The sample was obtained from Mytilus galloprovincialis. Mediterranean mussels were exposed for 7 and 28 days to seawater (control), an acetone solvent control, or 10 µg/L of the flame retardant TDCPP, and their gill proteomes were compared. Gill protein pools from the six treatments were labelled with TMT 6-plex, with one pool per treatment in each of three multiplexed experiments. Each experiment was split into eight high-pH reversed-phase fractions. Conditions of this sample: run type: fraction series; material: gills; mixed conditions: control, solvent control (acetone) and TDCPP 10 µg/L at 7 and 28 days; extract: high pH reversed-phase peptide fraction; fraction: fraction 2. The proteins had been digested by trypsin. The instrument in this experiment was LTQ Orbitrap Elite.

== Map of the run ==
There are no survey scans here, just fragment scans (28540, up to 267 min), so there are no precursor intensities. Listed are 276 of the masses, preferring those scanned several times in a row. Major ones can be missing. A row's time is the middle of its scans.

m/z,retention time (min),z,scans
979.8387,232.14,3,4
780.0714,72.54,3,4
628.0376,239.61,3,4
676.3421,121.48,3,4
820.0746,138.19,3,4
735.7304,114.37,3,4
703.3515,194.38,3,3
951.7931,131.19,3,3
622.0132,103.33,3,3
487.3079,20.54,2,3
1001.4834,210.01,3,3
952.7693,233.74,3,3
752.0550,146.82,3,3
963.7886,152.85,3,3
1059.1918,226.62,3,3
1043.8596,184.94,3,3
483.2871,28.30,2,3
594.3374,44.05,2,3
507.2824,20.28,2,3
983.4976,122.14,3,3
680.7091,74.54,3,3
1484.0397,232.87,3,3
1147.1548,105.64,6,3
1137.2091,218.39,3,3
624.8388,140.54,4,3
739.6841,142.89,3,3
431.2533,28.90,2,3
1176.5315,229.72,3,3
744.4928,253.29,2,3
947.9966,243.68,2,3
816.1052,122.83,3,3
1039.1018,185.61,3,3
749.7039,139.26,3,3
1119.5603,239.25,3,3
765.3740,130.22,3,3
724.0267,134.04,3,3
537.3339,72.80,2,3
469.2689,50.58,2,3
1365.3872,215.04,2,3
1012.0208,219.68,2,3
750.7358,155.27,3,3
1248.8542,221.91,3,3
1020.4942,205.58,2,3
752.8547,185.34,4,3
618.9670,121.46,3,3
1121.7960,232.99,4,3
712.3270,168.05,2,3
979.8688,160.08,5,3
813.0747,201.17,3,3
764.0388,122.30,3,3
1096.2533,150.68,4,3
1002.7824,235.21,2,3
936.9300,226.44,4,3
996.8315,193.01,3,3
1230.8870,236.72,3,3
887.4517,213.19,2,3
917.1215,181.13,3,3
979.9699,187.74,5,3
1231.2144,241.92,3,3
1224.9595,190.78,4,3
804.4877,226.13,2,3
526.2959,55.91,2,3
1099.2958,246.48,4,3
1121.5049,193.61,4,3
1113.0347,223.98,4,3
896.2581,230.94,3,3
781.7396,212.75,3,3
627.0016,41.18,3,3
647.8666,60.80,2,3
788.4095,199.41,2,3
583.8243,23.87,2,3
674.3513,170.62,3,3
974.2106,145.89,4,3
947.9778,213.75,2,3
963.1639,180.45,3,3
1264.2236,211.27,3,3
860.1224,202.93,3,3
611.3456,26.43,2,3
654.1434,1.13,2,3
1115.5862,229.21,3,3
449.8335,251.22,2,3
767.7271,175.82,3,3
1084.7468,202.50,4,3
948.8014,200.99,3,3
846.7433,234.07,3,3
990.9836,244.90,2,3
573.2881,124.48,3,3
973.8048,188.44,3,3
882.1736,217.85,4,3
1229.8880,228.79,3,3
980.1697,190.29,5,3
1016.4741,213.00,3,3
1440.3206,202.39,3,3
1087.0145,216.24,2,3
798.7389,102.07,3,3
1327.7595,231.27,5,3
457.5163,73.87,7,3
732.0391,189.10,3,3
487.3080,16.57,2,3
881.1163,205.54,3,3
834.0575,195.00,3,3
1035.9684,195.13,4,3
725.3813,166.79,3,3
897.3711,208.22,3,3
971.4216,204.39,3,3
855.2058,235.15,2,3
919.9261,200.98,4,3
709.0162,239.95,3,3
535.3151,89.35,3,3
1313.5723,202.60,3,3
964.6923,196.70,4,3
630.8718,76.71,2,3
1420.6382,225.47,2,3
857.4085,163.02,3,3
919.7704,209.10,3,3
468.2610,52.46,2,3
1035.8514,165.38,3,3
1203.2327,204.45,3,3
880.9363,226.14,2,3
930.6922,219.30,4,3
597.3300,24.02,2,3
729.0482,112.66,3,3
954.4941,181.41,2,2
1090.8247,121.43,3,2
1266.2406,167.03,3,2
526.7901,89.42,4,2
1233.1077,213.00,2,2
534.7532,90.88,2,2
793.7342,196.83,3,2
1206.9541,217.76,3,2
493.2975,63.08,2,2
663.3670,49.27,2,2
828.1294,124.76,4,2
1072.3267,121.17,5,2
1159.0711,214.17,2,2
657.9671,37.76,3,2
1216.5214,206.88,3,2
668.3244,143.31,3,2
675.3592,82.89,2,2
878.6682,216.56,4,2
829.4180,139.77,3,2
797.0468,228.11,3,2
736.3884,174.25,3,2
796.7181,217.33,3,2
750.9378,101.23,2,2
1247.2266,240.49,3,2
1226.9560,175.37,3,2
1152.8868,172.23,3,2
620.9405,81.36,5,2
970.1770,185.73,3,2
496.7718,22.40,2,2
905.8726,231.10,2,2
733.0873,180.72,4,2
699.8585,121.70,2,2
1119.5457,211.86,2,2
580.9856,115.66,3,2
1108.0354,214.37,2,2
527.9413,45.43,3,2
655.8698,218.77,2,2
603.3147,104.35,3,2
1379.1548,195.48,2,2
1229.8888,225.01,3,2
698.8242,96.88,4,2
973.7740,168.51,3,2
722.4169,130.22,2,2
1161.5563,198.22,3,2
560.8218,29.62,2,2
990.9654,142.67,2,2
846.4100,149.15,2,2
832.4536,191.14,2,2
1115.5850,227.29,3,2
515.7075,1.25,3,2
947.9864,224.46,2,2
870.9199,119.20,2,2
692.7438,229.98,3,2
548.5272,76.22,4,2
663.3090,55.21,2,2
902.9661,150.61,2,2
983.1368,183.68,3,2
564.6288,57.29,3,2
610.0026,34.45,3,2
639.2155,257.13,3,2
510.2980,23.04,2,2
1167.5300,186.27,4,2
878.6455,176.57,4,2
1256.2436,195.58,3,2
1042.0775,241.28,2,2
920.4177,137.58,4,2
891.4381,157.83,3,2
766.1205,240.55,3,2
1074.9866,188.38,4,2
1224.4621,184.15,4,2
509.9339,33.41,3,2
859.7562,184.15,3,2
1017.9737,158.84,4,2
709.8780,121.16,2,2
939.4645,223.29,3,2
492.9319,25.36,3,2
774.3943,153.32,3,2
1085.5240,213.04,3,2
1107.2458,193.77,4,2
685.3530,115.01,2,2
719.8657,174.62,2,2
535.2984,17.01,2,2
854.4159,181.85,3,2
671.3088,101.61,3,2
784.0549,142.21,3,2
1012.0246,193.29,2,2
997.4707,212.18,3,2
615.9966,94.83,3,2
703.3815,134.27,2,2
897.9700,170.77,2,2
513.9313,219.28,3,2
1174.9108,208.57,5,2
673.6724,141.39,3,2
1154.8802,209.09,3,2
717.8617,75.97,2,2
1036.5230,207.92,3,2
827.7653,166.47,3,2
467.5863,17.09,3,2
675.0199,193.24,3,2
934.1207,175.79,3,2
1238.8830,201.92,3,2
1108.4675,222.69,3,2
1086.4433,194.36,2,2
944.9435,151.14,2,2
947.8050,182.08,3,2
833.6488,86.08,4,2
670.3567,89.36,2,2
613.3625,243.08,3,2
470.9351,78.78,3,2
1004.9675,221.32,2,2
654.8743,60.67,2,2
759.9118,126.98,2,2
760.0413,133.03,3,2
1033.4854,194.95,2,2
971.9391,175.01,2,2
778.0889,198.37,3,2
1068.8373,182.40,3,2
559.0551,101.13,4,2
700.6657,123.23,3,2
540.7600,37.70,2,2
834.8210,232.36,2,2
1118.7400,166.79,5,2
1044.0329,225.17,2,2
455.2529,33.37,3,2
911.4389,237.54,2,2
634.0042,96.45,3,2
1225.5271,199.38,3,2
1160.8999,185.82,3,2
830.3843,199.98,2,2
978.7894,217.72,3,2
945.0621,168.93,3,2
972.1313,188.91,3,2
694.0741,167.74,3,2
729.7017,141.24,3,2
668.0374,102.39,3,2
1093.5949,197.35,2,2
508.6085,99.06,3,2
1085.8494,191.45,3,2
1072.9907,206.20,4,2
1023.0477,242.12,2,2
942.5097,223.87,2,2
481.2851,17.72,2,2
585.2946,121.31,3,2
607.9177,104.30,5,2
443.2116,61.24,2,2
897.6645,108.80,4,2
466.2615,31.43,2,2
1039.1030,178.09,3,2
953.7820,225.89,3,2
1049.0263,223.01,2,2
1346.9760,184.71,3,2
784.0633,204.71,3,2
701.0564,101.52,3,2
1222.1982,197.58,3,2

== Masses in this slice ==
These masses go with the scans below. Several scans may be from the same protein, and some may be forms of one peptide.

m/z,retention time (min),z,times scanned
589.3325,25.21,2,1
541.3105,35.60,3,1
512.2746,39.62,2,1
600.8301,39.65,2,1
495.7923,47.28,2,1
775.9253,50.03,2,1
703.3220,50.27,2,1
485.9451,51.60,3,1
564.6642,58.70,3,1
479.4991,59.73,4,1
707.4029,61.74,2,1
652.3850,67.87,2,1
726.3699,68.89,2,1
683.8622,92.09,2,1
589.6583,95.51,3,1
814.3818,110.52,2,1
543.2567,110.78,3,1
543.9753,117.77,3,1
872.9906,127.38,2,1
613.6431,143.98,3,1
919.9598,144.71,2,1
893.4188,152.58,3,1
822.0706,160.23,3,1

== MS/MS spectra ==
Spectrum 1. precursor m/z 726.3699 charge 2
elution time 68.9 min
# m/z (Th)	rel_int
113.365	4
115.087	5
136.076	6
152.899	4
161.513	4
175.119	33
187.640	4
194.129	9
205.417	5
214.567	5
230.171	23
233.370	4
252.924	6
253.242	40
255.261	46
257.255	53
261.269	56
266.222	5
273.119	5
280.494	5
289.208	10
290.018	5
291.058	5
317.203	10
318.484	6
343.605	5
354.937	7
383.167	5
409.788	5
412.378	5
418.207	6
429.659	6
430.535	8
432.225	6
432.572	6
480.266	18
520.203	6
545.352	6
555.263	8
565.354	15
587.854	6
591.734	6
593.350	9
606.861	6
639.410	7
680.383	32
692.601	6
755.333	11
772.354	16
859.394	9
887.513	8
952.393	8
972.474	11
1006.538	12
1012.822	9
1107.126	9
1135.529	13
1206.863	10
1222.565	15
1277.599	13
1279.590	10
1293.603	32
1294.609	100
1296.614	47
What it could be:
#1 [TMT6plex]-SYLSPQEQDR, confident, 99%
Marked peaks:
136.076,imm(Y)
175.119,y(1)
230.171,whole tag
273.119,y(2)-17
289.208,a(1)
317.203,b(1)
418.207,y(3)
480.266,b(2)
565.354,a(3)
593.350,b(3)
680.383,b(4)
755.333,y(6)-17
772.354,y(6)
859.394,y(7)
972.474,y(8)
1135.529,y(9)

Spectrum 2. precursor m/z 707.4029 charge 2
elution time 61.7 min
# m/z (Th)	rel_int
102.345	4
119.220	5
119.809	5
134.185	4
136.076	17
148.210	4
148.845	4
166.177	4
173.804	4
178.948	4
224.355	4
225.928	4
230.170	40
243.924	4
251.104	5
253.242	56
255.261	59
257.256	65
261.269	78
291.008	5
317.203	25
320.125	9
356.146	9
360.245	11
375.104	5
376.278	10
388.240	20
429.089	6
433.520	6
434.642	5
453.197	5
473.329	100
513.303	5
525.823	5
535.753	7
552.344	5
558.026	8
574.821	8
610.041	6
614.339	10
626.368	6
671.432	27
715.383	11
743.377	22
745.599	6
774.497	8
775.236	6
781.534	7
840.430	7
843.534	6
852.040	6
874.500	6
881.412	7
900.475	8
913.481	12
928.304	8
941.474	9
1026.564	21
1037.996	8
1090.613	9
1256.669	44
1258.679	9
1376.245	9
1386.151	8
What it could be:
#1 [TMT6plex]-SAPEEPTPK[TMT6plex], confident, 99%
Marked peaks:
230.170,whole tag
317.203,b(1)
356.146,internal PEE
360.245,a(2)
376.278,y(1)
388.240,b(2)
453.197,internal PEEP
473.329,y(2)
614.339,b(4)
671.432,y(4)
715.383,a(5)
743.377,b(5)
840.430,b(6)
913.481,a(7)
941.474,b(7)
1026.564,y(7)

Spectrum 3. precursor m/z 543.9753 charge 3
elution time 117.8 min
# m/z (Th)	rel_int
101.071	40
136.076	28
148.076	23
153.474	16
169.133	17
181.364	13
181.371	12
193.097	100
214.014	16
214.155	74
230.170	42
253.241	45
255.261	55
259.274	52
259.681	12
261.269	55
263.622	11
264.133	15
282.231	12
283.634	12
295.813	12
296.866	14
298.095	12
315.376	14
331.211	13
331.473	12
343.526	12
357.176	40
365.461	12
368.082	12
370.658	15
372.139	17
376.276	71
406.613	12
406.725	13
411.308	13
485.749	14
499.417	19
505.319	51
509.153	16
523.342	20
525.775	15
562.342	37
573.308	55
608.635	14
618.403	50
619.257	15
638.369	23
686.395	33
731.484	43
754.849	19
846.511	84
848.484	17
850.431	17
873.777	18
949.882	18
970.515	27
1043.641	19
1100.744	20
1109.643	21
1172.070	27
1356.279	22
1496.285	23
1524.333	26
What it could be:
#1 [TMT6plex]-EVDIPEGVGEK[TMT6plex], confident, 99%
Marked peaks:
230.170,whole tag
331.211,y(4)(2+)
376.276,y(1)
505.319,y(2)
562.342,y(3)
573.308,b(3)
686.395,b(4)

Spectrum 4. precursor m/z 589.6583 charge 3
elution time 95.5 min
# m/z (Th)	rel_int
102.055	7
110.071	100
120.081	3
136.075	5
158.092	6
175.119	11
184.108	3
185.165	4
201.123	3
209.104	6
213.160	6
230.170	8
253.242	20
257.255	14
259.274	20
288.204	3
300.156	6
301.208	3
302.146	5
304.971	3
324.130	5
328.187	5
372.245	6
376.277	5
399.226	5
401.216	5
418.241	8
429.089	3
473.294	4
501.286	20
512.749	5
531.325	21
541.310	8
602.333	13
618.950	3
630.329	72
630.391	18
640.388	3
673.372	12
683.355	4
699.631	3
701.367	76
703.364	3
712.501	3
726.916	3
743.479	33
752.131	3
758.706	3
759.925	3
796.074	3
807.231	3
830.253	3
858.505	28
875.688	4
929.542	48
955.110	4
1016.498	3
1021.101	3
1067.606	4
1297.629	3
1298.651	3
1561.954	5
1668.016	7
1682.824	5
What it could be:
#1 [TMT6plex]-AAEEAHADLVIVGSR, confident, 99%
Marked peaks:
102.055,imm(E)
110.071,imm(H)
158.092,y(1)-17
175.119,y(1)
185.165,internal LV-28
209.104,internal AH
213.160,internal LV
230.170,whole tag
300.156,internal ADL
301.208,b(1)
302.146,y(3)-17
324.130,internal HAD
328.187,internal DLV
372.245,b(2)
399.226,internal ADLV
401.216,y(4)-17
418.241,y(4)
473.294,a(3)
501.286,b(3)
512.749,b(8)(2+)
531.325,y(5)
602.333,a(4)
630.329,b(4)
630.391,y(6)
673.372,a(5)
683.355,b(5)-18
701.367,b(5)
743.479,y(7)
858.505,y(8)
929.542,y(9)

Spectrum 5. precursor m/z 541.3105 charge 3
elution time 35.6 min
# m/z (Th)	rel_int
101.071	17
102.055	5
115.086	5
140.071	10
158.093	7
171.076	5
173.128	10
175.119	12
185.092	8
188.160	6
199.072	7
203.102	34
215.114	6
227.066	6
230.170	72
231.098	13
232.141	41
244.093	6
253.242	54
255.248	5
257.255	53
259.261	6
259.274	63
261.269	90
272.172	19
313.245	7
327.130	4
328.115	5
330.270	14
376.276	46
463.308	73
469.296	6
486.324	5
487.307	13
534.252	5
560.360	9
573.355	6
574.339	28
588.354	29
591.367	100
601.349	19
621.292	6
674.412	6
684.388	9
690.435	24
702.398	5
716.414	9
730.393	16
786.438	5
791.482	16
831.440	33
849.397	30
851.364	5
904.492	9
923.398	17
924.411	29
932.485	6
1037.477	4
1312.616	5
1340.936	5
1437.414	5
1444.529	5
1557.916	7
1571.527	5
What it could be:
#1 TEK[TMT6plex]QDTVQSK[TMT6plex], confident, 99%
Marked peaks:
101.071,imm(Q)
102.055,imm(E)
203.102,a(2)
230.170,whole tag
231.098,b(2)
376.276,y(1)
463.308,y(2)
560.360,a(3)
573.355,y(3)-18
574.339,y(3)-17
588.354,b(3)
591.367,y(3)
601.349,internal K[TMT6plex]QD
690.435,y(4)
702.398,internal K[TMT6plex]QDT
716.414,b(4)
730.393,internal EK[TMT6plex]QD
791.482,y(5)
831.440,b(5)
904.492,a(6)
932.485,b(6)

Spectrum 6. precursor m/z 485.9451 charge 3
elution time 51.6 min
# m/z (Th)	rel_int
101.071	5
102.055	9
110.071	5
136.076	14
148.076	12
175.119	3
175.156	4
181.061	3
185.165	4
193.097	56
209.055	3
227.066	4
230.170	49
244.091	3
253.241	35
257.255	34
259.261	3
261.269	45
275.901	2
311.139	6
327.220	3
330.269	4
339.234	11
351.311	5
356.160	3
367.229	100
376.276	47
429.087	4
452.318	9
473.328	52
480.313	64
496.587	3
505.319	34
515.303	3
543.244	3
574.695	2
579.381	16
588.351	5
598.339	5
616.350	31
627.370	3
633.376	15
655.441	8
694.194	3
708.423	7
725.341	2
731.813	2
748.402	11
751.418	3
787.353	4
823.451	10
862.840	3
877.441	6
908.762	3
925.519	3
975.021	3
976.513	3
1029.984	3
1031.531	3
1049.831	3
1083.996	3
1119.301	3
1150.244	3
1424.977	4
What it could be:
#1 [TMT6plex]-HLVEDQEK[TMT6plex], confident, 99%
Marked peaks:
101.071,imm(Q)
102.055,imm(E)
110.071,imm(H)
230.170,whole tag
244.091,internal DQ
339.234,a(1)
367.229,b(1)
376.276,y(1)
452.318,a(2)
480.313,b(2)
505.319,y(2)
579.381,b(3)
616.350,y(3)-17
633.376,y(3)
708.423,b(4)
748.402,y(4)
823.451,b(5)
877.441,y(5)
976.513,y(6)

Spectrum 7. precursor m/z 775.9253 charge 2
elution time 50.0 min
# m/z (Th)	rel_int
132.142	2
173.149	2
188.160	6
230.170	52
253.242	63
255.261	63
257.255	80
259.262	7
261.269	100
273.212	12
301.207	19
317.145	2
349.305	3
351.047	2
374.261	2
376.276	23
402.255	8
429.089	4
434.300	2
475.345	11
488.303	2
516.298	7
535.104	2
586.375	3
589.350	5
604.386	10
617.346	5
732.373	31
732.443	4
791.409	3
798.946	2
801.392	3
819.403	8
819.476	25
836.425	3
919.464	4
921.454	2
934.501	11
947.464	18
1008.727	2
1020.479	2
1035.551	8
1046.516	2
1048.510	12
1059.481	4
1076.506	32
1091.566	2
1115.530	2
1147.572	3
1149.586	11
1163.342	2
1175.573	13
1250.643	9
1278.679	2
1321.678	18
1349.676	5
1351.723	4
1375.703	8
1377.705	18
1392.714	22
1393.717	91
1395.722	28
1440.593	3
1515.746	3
What it could be:
#1 [TMT6plex]-ATNTDSQEVK[TMT6plex], confident, 99%
Marked peaks:
230.170,whole tag
273.212,a(1)
301.207,b(1)
317.145,internal TNT
374.261,a(2)
376.276,y(1)
402.255,b(2)
475.345,y(2)
488.303,a(3)
516.298,b(3)
586.375,y(3)-18
589.350,a(4)
604.386,y(3)
617.346,b(4)
732.373,b(5)
732.443,y(4)
791.409,a(6)
801.392,b(6)-18
819.403,b(6)
819.476,y(5)
919.464,a(7)
934.501,y(6)
947.464,b(7)
1035.551,y(7)
1048.510,a(8)
1059.481,b(8)-17
1076.506,b(8)
1147.572,a(9)
1149.586,y(8)
1175.573,b(9)
1250.643,y(9)

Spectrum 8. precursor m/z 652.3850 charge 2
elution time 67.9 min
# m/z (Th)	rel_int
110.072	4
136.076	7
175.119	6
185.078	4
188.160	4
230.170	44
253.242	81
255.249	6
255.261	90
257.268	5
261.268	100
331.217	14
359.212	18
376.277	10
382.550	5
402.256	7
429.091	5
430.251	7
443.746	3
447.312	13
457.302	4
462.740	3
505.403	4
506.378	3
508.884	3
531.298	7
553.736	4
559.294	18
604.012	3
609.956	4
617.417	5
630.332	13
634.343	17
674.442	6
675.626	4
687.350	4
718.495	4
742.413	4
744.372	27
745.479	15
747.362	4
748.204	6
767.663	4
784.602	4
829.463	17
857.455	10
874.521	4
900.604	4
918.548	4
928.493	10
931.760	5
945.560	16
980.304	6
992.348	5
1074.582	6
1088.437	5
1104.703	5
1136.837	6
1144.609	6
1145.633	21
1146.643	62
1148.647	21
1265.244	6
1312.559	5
What it could be:
#1 [TMT6plex]-EAEAGGIAK[TMT6plex], confident, 99%
Marked peaks:
230.170,whole tag
331.217,a(1)
359.212,b(1)
376.277,y(1)
402.256,a(2)
430.251,b(2)
447.312,y(2)
531.298,a(3)
559.294,b(3)
617.417,y(4)
630.332,b(4)
674.442,y(5)
687.350,b(5)
744.372,b(6)
745.479,y(6)
829.463,a(7)
857.455,b(7)
874.521,y(7)
928.493,b(8)
945.560,y(8)

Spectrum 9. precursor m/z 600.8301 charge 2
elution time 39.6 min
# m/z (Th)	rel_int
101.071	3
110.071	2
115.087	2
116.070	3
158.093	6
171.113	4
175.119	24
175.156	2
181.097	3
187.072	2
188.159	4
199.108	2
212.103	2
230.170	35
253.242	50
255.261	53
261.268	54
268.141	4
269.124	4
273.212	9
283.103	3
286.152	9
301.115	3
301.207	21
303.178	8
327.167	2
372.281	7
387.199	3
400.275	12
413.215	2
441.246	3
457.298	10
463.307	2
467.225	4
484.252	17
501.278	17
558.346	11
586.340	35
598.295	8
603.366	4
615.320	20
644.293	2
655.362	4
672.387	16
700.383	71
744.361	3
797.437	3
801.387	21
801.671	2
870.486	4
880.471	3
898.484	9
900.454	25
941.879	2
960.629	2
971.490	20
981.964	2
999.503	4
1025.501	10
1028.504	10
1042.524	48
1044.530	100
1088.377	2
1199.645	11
What it could be:
#1 [TMT6plex]-AVGENPTQR, confident, 99%
Marked peaks:
101.071,imm(Q)
158.093,y(1)-17
171.113,internal PT-28
175.119,y(1)
181.097,internal PT-18
187.072,internal GE
199.108,internal PT
212.103,internal NP
230.170,whole tag
273.212,a(1)
283.103,internal GEN-18
286.152,y(2)-17
301.115,internal GEN
301.207,b(1)
303.178,y(2)
327.167,internal PTQ
372.281,a(2)
387.199,y(3)-17
400.275,b(2)
457.298,b(3)
484.252,y(4)-17
501.278,y(4)
558.346,a(4)
586.340,b(4)
598.295,y(5)-17
615.320,y(5)
672.387,a(5)
700.383,b(5)
744.361,y(6)
797.437,b(6)
801.387,y(7)
870.486,a(7)
880.471,b(7)-18
898.484,b(7)
900.454,y(8)

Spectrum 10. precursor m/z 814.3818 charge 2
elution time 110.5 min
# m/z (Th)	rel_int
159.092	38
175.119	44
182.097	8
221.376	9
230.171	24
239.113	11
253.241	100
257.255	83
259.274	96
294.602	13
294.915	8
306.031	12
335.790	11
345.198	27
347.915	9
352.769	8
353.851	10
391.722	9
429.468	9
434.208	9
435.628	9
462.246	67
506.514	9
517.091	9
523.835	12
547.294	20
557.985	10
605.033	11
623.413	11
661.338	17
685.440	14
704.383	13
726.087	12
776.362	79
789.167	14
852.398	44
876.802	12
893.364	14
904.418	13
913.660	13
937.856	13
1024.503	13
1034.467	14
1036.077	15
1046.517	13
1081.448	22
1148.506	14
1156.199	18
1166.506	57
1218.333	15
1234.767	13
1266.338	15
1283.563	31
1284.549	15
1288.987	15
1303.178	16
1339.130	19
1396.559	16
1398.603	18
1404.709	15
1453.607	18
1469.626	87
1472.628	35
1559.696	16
What it could be:
#1 [TMT6plex]-DTTNDQFDWTR, confident, 99%
Marked peaks:
159.092,imm(W)
175.119,y(1)
230.171,whole tag
345.198,b(1)
462.246,y(3)
547.294,b(3)
661.338,b(4)
776.362,b(5)
852.398,y(6)
904.418,b(6)
1034.467,b(7)-17
1148.506,b(8)-18
1166.506,b(8)
1283.563,y(10)

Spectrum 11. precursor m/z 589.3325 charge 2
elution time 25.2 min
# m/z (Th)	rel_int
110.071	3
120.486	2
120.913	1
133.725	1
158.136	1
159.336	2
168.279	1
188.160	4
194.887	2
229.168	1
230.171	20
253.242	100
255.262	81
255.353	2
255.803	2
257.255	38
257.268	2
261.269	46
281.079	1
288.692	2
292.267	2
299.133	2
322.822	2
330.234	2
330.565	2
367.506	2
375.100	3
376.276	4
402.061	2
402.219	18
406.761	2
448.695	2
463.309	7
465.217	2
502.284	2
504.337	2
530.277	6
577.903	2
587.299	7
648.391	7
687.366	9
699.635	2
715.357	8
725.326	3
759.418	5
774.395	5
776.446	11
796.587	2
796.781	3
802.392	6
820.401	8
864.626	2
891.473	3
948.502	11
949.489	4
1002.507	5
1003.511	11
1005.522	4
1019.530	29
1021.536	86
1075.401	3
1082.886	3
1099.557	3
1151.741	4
What it could be:
#1 [TMT6plex]-GDQGQSK[TMT6plex], probable, 90%
Marked peaks:
230.171,whole tag
376.276,y(1)
402.219,b(2)
463.309,y(2)
502.284,a(3)
530.277,b(3)
587.299,b(4)
648.391,y(4)
687.366,a(5)
715.357,b(5)
759.418,y(5)-17
774.395,a(6)
776.446,y(5)
802.392,b(6)
891.473,y(6)

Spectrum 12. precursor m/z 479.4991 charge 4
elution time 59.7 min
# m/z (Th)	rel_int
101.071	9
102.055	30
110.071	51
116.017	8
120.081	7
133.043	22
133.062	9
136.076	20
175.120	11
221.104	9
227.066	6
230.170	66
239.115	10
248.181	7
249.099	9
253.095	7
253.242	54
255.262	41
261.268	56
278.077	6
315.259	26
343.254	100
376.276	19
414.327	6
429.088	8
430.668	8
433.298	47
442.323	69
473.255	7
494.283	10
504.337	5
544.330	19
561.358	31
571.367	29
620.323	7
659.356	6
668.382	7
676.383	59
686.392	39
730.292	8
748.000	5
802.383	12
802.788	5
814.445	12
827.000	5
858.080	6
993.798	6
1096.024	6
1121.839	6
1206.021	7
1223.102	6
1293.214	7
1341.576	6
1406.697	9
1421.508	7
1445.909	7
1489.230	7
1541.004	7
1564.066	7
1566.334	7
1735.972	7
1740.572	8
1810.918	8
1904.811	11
What it could be:
#1 [TMT6plex]-LVEDC[Carbamidomethyl]QQHDQGK[TMT6plex], confident, 99%
Marked peaks:
101.071,imm(Q)
102.055,imm(E)
110.071,imm(H)
133.043,imm(C(cam))
230.170,whole tag
253.095,internal HD
315.259,a(1)
343.254,b(1)
376.276,y(1)
414.327,a(2)
433.298,y(2)
442.323,b(2)
544.330,y(3)-17
561.358,y(3)
571.367,b(3)
659.356,y(4)-17
668.382,b(4)-18
676.383,y(4)
686.392,b(4)

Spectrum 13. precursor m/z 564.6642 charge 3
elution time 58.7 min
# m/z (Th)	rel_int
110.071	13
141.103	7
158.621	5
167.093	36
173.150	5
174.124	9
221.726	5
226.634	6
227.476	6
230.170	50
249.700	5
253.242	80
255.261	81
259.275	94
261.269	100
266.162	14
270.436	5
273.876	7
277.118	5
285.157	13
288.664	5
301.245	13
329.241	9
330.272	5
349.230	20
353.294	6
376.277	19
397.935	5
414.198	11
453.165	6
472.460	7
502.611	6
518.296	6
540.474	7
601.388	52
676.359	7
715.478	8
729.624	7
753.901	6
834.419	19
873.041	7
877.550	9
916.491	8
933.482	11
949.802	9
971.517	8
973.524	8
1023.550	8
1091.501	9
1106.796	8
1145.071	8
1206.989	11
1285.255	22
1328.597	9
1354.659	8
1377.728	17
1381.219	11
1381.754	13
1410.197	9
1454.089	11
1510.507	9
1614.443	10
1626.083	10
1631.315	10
What it could be: unknown

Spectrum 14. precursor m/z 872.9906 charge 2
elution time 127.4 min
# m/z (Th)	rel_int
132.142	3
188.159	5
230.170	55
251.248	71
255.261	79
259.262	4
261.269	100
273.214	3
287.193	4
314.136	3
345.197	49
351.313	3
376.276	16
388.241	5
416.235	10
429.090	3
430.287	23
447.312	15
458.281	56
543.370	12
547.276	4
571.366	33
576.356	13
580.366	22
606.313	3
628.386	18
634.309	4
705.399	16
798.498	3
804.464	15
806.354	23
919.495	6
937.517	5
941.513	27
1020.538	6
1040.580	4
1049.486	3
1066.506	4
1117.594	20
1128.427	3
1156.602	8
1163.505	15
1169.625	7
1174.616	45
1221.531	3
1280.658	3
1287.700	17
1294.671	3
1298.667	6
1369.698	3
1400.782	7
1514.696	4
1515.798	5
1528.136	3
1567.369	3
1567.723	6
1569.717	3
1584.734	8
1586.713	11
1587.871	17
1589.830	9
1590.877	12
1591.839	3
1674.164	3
What it could be:
#1 [TMT6plex]-DLIGPTDVEEAK[TMT6plex], confident, 99%
Marked peaks:
230.170,whole tag
314.136,internal PTD
345.197,b(1)
376.276,y(1)
430.287,a(2)
447.312,y(2)
458.281,b(2)
543.370,a(3)
571.366,b(3)
576.356,y(3)
628.386,b(4)
705.399,y(4)
804.464,y(5)
919.495,y(6)
941.513,b(7)
1020.538,y(7)
1040.580,b(8)
1117.594,y(8)
1156.602,y(9)-18
1169.625,b(9)
1174.616,y(9)
1280.658,b(10)-18
1287.700,y(10)
1298.667,b(10)
1369.698,b(11)
1400.782,y(11)

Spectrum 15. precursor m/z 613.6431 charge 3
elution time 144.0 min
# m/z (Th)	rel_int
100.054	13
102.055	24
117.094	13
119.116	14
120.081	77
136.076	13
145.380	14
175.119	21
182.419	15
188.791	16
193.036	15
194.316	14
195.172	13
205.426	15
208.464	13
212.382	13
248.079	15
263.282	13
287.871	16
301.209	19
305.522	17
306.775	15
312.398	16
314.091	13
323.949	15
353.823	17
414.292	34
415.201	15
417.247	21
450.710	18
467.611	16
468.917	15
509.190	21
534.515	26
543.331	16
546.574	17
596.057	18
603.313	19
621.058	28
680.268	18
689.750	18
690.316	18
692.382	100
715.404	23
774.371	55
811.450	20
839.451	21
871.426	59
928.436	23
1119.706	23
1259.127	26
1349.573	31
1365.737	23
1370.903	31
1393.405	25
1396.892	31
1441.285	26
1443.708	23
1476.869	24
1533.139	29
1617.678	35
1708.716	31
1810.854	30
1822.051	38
What it could be:
#1 [TMT6plex]-ALYDFEPGNADEIR, confident, 99%
Marked peaks:
102.055,imm(E)
120.081,imm(F)
136.076,imm(Y)
175.119,y(1)
301.209,b(1)
414.292,b(2)
417.247,y(3)
603.313,y(5)
692.382,b(4)
774.371,y(7)
839.451,b(5)
871.426,y(8)

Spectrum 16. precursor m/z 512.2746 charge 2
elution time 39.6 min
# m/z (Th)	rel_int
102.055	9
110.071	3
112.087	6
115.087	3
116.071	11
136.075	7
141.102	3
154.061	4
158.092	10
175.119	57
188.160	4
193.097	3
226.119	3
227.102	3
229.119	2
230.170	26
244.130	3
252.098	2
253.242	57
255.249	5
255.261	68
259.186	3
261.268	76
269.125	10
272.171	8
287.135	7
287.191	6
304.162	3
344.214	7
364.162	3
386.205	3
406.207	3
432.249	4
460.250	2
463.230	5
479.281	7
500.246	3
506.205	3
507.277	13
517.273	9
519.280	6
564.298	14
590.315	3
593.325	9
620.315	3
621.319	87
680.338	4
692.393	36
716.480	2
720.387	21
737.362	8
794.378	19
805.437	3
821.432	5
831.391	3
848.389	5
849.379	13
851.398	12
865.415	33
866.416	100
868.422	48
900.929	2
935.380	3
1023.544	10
What it could be:
#1 [TMT6plex]-GGYGGVER, confident, 99%
Marked peaks:
102.055,imm(E)
112.087,imm(R-17)
136.075,imm(Y)
158.092,y(1)-17
175.119,y(1)
230.170,whole tag
287.135,y(2)-17
287.191,b(1)
304.162,y(2)
344.214,b(2)
386.205,y(3)-17
460.250,y(4)
479.281,a(3)
500.246,y(5)-17
507.277,b(3)
517.273,y(5)
564.298,b(4)
593.325,a(5)
621.319,b(5)
680.338,y(6)
692.393,a(6)
720.387,b(6)
737.362,y(7)
1023.544,precursor

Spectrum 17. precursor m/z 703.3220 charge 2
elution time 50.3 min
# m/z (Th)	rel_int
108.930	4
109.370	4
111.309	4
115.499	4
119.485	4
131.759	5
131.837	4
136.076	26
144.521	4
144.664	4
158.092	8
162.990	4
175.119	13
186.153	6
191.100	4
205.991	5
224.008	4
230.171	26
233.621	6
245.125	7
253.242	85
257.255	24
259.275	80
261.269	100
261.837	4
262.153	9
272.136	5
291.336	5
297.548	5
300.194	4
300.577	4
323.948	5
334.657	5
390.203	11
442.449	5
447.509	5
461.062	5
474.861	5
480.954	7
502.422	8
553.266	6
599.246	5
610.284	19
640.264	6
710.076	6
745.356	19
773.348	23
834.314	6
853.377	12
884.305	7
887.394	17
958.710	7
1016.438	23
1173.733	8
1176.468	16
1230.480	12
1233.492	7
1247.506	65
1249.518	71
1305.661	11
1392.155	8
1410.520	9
What it could be:
#1 [TMT6plex]-C[Carbamidomethyl]YGYNQESR, probable, 90%
Marked peaks:
136.076,imm(Y)
158.092,y(1)-17
175.119,y(1)
230.171,whole tag
245.125,y(2)-17
262.153,y(2)
390.203,b(1)
553.266,b(2)
610.284,b(3)
745.356,a(4)
773.348,b(4)
853.377,y(7)
887.394,b(5)
1016.438,y(8)

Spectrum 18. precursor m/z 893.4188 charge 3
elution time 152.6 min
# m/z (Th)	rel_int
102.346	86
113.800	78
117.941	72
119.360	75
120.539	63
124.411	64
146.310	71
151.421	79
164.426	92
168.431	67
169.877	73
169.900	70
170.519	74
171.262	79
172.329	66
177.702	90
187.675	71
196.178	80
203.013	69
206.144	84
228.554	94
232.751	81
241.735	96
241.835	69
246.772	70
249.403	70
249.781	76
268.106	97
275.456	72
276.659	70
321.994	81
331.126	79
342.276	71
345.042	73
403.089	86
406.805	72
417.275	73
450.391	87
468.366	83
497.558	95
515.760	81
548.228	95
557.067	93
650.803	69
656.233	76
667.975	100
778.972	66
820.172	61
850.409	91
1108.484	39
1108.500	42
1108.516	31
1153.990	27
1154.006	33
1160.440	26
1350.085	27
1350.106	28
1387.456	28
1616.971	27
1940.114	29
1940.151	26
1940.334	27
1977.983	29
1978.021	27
What it could be:
#1 [TMT6plex]-YTSPDGEEQFSAVTQFEATDAR, possible, 55%
Marked peaks:
850.409,b(6)
1108.500,b(8)

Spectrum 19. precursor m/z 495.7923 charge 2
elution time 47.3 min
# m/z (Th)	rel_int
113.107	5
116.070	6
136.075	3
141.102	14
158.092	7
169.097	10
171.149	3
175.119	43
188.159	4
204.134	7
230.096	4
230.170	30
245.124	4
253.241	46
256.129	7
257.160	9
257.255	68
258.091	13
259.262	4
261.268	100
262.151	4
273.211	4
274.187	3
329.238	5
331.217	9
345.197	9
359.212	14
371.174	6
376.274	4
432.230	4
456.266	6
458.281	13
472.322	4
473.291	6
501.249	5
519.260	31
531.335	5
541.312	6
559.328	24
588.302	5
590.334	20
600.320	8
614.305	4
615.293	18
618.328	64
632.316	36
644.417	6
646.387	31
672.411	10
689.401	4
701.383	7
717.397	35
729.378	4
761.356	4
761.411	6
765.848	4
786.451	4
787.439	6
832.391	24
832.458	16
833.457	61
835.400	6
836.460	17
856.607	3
What it could be:
#1 [TMT6plex]-DSSVVVR, confident, 98%
Marked peaks:
158.092,y(1)-17
175.119,y(1)
230.170,whole tag
257.160,y(2)-17
274.187,y(2)
345.197,b(1)
432.230,b(2)
472.322,y(4)
501.249,b(3)-18
519.260,b(3)
590.334,a(4)
600.320,b(4)-18
618.328,b(4)
646.387,y(6)
689.401,a(5)
717.397,b(5)

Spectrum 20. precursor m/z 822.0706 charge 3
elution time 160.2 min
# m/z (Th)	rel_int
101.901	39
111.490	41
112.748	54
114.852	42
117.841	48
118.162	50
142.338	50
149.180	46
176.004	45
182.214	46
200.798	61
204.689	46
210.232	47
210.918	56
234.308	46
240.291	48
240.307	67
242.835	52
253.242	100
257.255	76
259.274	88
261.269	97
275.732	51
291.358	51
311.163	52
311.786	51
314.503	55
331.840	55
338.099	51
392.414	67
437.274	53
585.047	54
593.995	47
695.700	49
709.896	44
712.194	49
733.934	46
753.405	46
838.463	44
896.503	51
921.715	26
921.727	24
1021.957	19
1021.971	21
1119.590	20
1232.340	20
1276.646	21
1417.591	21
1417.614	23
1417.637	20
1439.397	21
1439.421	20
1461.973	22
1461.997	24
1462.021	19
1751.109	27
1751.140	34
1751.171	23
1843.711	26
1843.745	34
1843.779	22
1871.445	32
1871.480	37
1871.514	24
What it could be: unassigned

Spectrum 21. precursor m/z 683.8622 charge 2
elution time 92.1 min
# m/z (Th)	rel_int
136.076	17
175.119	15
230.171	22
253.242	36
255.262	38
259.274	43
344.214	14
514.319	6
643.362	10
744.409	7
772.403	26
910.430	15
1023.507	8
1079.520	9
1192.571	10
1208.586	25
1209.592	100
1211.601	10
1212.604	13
What it could be:
#1 [TMT6plex]-NLGEEYSGIR, confident, 98%
Marked peaks:
136.076,imm(Y)
175.119,y(1)
230.171,whole tag
344.214,b(1)
514.319,b(3)
643.362,b(4)
744.409,a(5)
772.403,b(5)
910.430,y(8)
1023.507,y(9)
1079.520,b(8)

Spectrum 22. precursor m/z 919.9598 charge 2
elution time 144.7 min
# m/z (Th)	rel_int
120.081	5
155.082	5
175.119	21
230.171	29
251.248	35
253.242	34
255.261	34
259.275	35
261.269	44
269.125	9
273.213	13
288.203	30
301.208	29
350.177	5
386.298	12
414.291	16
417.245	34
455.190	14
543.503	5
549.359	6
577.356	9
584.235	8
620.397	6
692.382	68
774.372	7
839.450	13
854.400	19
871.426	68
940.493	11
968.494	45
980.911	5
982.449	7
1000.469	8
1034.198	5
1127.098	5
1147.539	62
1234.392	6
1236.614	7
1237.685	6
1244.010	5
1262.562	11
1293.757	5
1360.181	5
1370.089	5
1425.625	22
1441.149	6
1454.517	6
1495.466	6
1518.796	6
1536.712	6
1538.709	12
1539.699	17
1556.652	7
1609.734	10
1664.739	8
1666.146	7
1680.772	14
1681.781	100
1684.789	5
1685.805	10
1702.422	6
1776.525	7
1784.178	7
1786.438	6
The same neutral mass as scan 15, in a different charge state. The peaks in common include that scan's b(1), b(2), b(4), b(5), y(1), y(3), y(7) and y(8).
What it could be:
#1 [TMT6plex]-ALYDFEPGNADEIR, confident, 99%
Marked peaks:
120.081,imm(F)
155.082,internal PG
175.119,y(1)
230.171,whole tag
269.125,internal PGN
273.213,a(1)
288.203,y(2)
301.208,b(1)
386.298,a(2)
414.291,b(2)
417.245,y(3)
455.190,internal PGNAD
549.359,a(3)
577.356,b(3)
584.235,internal PGNADE
692.382,b(4)
774.372,y(7)
839.450,b(5)
854.400,y(8)-17
871.426,y(8)
940.493,a(6)
968.494,b(6)
1000.469,y(9)
1147.539,y(10)
1236.614,b(9)
1262.562,y(11)
1425.625,y(12)
1538.709,y(13)
1539.699,y(13)+i

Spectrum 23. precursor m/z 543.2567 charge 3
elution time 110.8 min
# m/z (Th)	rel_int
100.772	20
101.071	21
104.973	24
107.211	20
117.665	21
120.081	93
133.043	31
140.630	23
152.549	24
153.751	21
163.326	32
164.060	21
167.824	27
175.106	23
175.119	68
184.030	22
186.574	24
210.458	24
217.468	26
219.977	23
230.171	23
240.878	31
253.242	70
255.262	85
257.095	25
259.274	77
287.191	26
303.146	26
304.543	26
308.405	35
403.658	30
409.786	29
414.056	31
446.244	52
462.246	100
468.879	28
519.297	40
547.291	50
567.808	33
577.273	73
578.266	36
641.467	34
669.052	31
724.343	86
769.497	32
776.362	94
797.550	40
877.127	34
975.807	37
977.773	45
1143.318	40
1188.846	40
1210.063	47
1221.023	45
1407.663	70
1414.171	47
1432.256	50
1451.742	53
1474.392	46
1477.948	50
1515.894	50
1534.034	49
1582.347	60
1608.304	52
The same neutral mass as scan 10, at another charge and at about the same time. The peaks in common include scan 10's b(3), b(5), y(1) and y(3).
What it could be:
#1 [TMT6plex]-DTTNDQFDWTR, confident, 99%
Marked peaks:
101.071,imm(Q)
120.081,imm(F)
175.119,y(1)
230.171,whole tag
446.244,b(2)
462.246,y(3)
519.297,a(3)
547.291,b(3)
577.273,y(4)
724.343,y(5)
776.362,b(5)

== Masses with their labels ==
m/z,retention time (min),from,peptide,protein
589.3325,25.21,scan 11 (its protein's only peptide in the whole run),[TMT6plex]-GDQGQSK[TMT6plex],Nuclear protein MDM1 (A0A8B6FBF4) (rests on one peptide)
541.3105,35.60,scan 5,TEK[TMT6plex]QDTVQSK[TMT6plex],Protein DEK (A0A8B6DCF7)
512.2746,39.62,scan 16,[TMT6plex]-GGYGGVER,EF-hand domain-containing family member C2 (A0A8B6FB46)
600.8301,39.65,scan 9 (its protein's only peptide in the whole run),[TMT6plex]-AVGENPTQR,Calmodulin (A0A8B6DUX9) (rests on one peptide)
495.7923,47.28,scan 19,[TMT6plex]-DSSVVVR,Importin N-terminal domain-containing protein (A0A8B6EVV6)
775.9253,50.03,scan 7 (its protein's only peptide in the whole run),[TMT6plex]-ATNTDSQEVK[TMT6plex],Uncharacterized protein (A0A8B6GYD3) (rests on one peptide)
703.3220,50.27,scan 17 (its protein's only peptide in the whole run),[TMT6plex]-C[Carbamidomethyl]YGYNQESR,Choline/ethanolamine kinase (A0A8B6DRE9) (rests on one peptide)
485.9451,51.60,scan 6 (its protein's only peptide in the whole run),[TMT6plex]-HLVEDQEK[TMT6plex],Mitochondria-eating protein C-terminal domain-containing protein (A0A8B6DQT5) (rests on one peptide)
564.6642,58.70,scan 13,not assigned,-
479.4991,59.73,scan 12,[TMT6plex]-LVEDC[Carbamidomethyl]QQHDQGK[TMT6plex],EF-hand domain-containing family member C2 (A0A8B6FB46)
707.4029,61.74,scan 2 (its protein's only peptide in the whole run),[TMT6plex]-SAPEEPTPK[TMT6plex],Titin (A0A8B6G036) (rests on one peptide)
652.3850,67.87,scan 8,[TMT6plex]-EAEAGGIAK[TMT6plex],3-methylcrotonyl-CoA carboxylase beta subunit (A0A8B6H8P4)
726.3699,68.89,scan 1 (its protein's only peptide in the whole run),[TMT6plex]-SYLSPQEQDR,Afadin (A0A8B6HJJ4) (rests on one peptide)
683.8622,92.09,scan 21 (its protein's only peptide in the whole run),[TMT6plex]-NLGEEYSGIR,Cilia- and flagella-associated protein 44 (A0A8B6HGZ8) (rests on one peptide)
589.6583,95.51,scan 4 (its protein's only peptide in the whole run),[TMT6plex]-AAEEAHADLVIVGSR,UspA domain-containing protein (A0A8B6GGW1) (rests on one peptide)
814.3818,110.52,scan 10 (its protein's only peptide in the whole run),[TMT6plex]-DTTNDQFDWTR,Uncharacterized protein (A0A8B6GPB5) (rests on one peptide)
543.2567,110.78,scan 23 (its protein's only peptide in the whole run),[TMT6plex]-DTTNDQFDWTR,Uncharacterized protein (A0A8B6GPB5) (rests on one peptide)
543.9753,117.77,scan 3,[TMT6plex]-EVDIPEGVGEK[TMT6plex],Protein DEK (A0A8B6DCF7)
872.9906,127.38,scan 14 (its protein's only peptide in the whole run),[TMT6plex]-DLIGPTDVEEAK[TMT6plex],Thioredoxin domain-containing protein 3 (A0A8B6CK30) (rests on one peptide)
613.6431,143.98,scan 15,[TMT6plex]-ALYDFEPGNADEIR,Growth factor receptor-binding protein 2 (A0A8B6FJI3)
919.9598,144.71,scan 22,[TMT6plex]-ALYDFEPGNADEIR,Growth factor receptor-binding protein 2 (A0A8B6FJI3)
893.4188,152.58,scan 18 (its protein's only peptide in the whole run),[TMT6plex]-YTSPDGEEQFSAVTQFEATDAR (uncertain),"Aminopeptidase (A0A8B6D196), if the peptide is right (rests on one peptide)"
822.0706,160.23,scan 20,not assigned,-

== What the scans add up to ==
- Scans 3 and 5: 2 peptides of Protein DEK (MGAL_10B037649, A0A8B6DCF7). These scans cover residues 52-61 and 161-171 of its 473 residues.
- Scans 12 and 16: 2 peptides of EF-hand domain-containing family member C2 (MGAL_10B086786, A0A8B6FB46). These scans cover residues 390-397 and 648-659 of its 757 residues.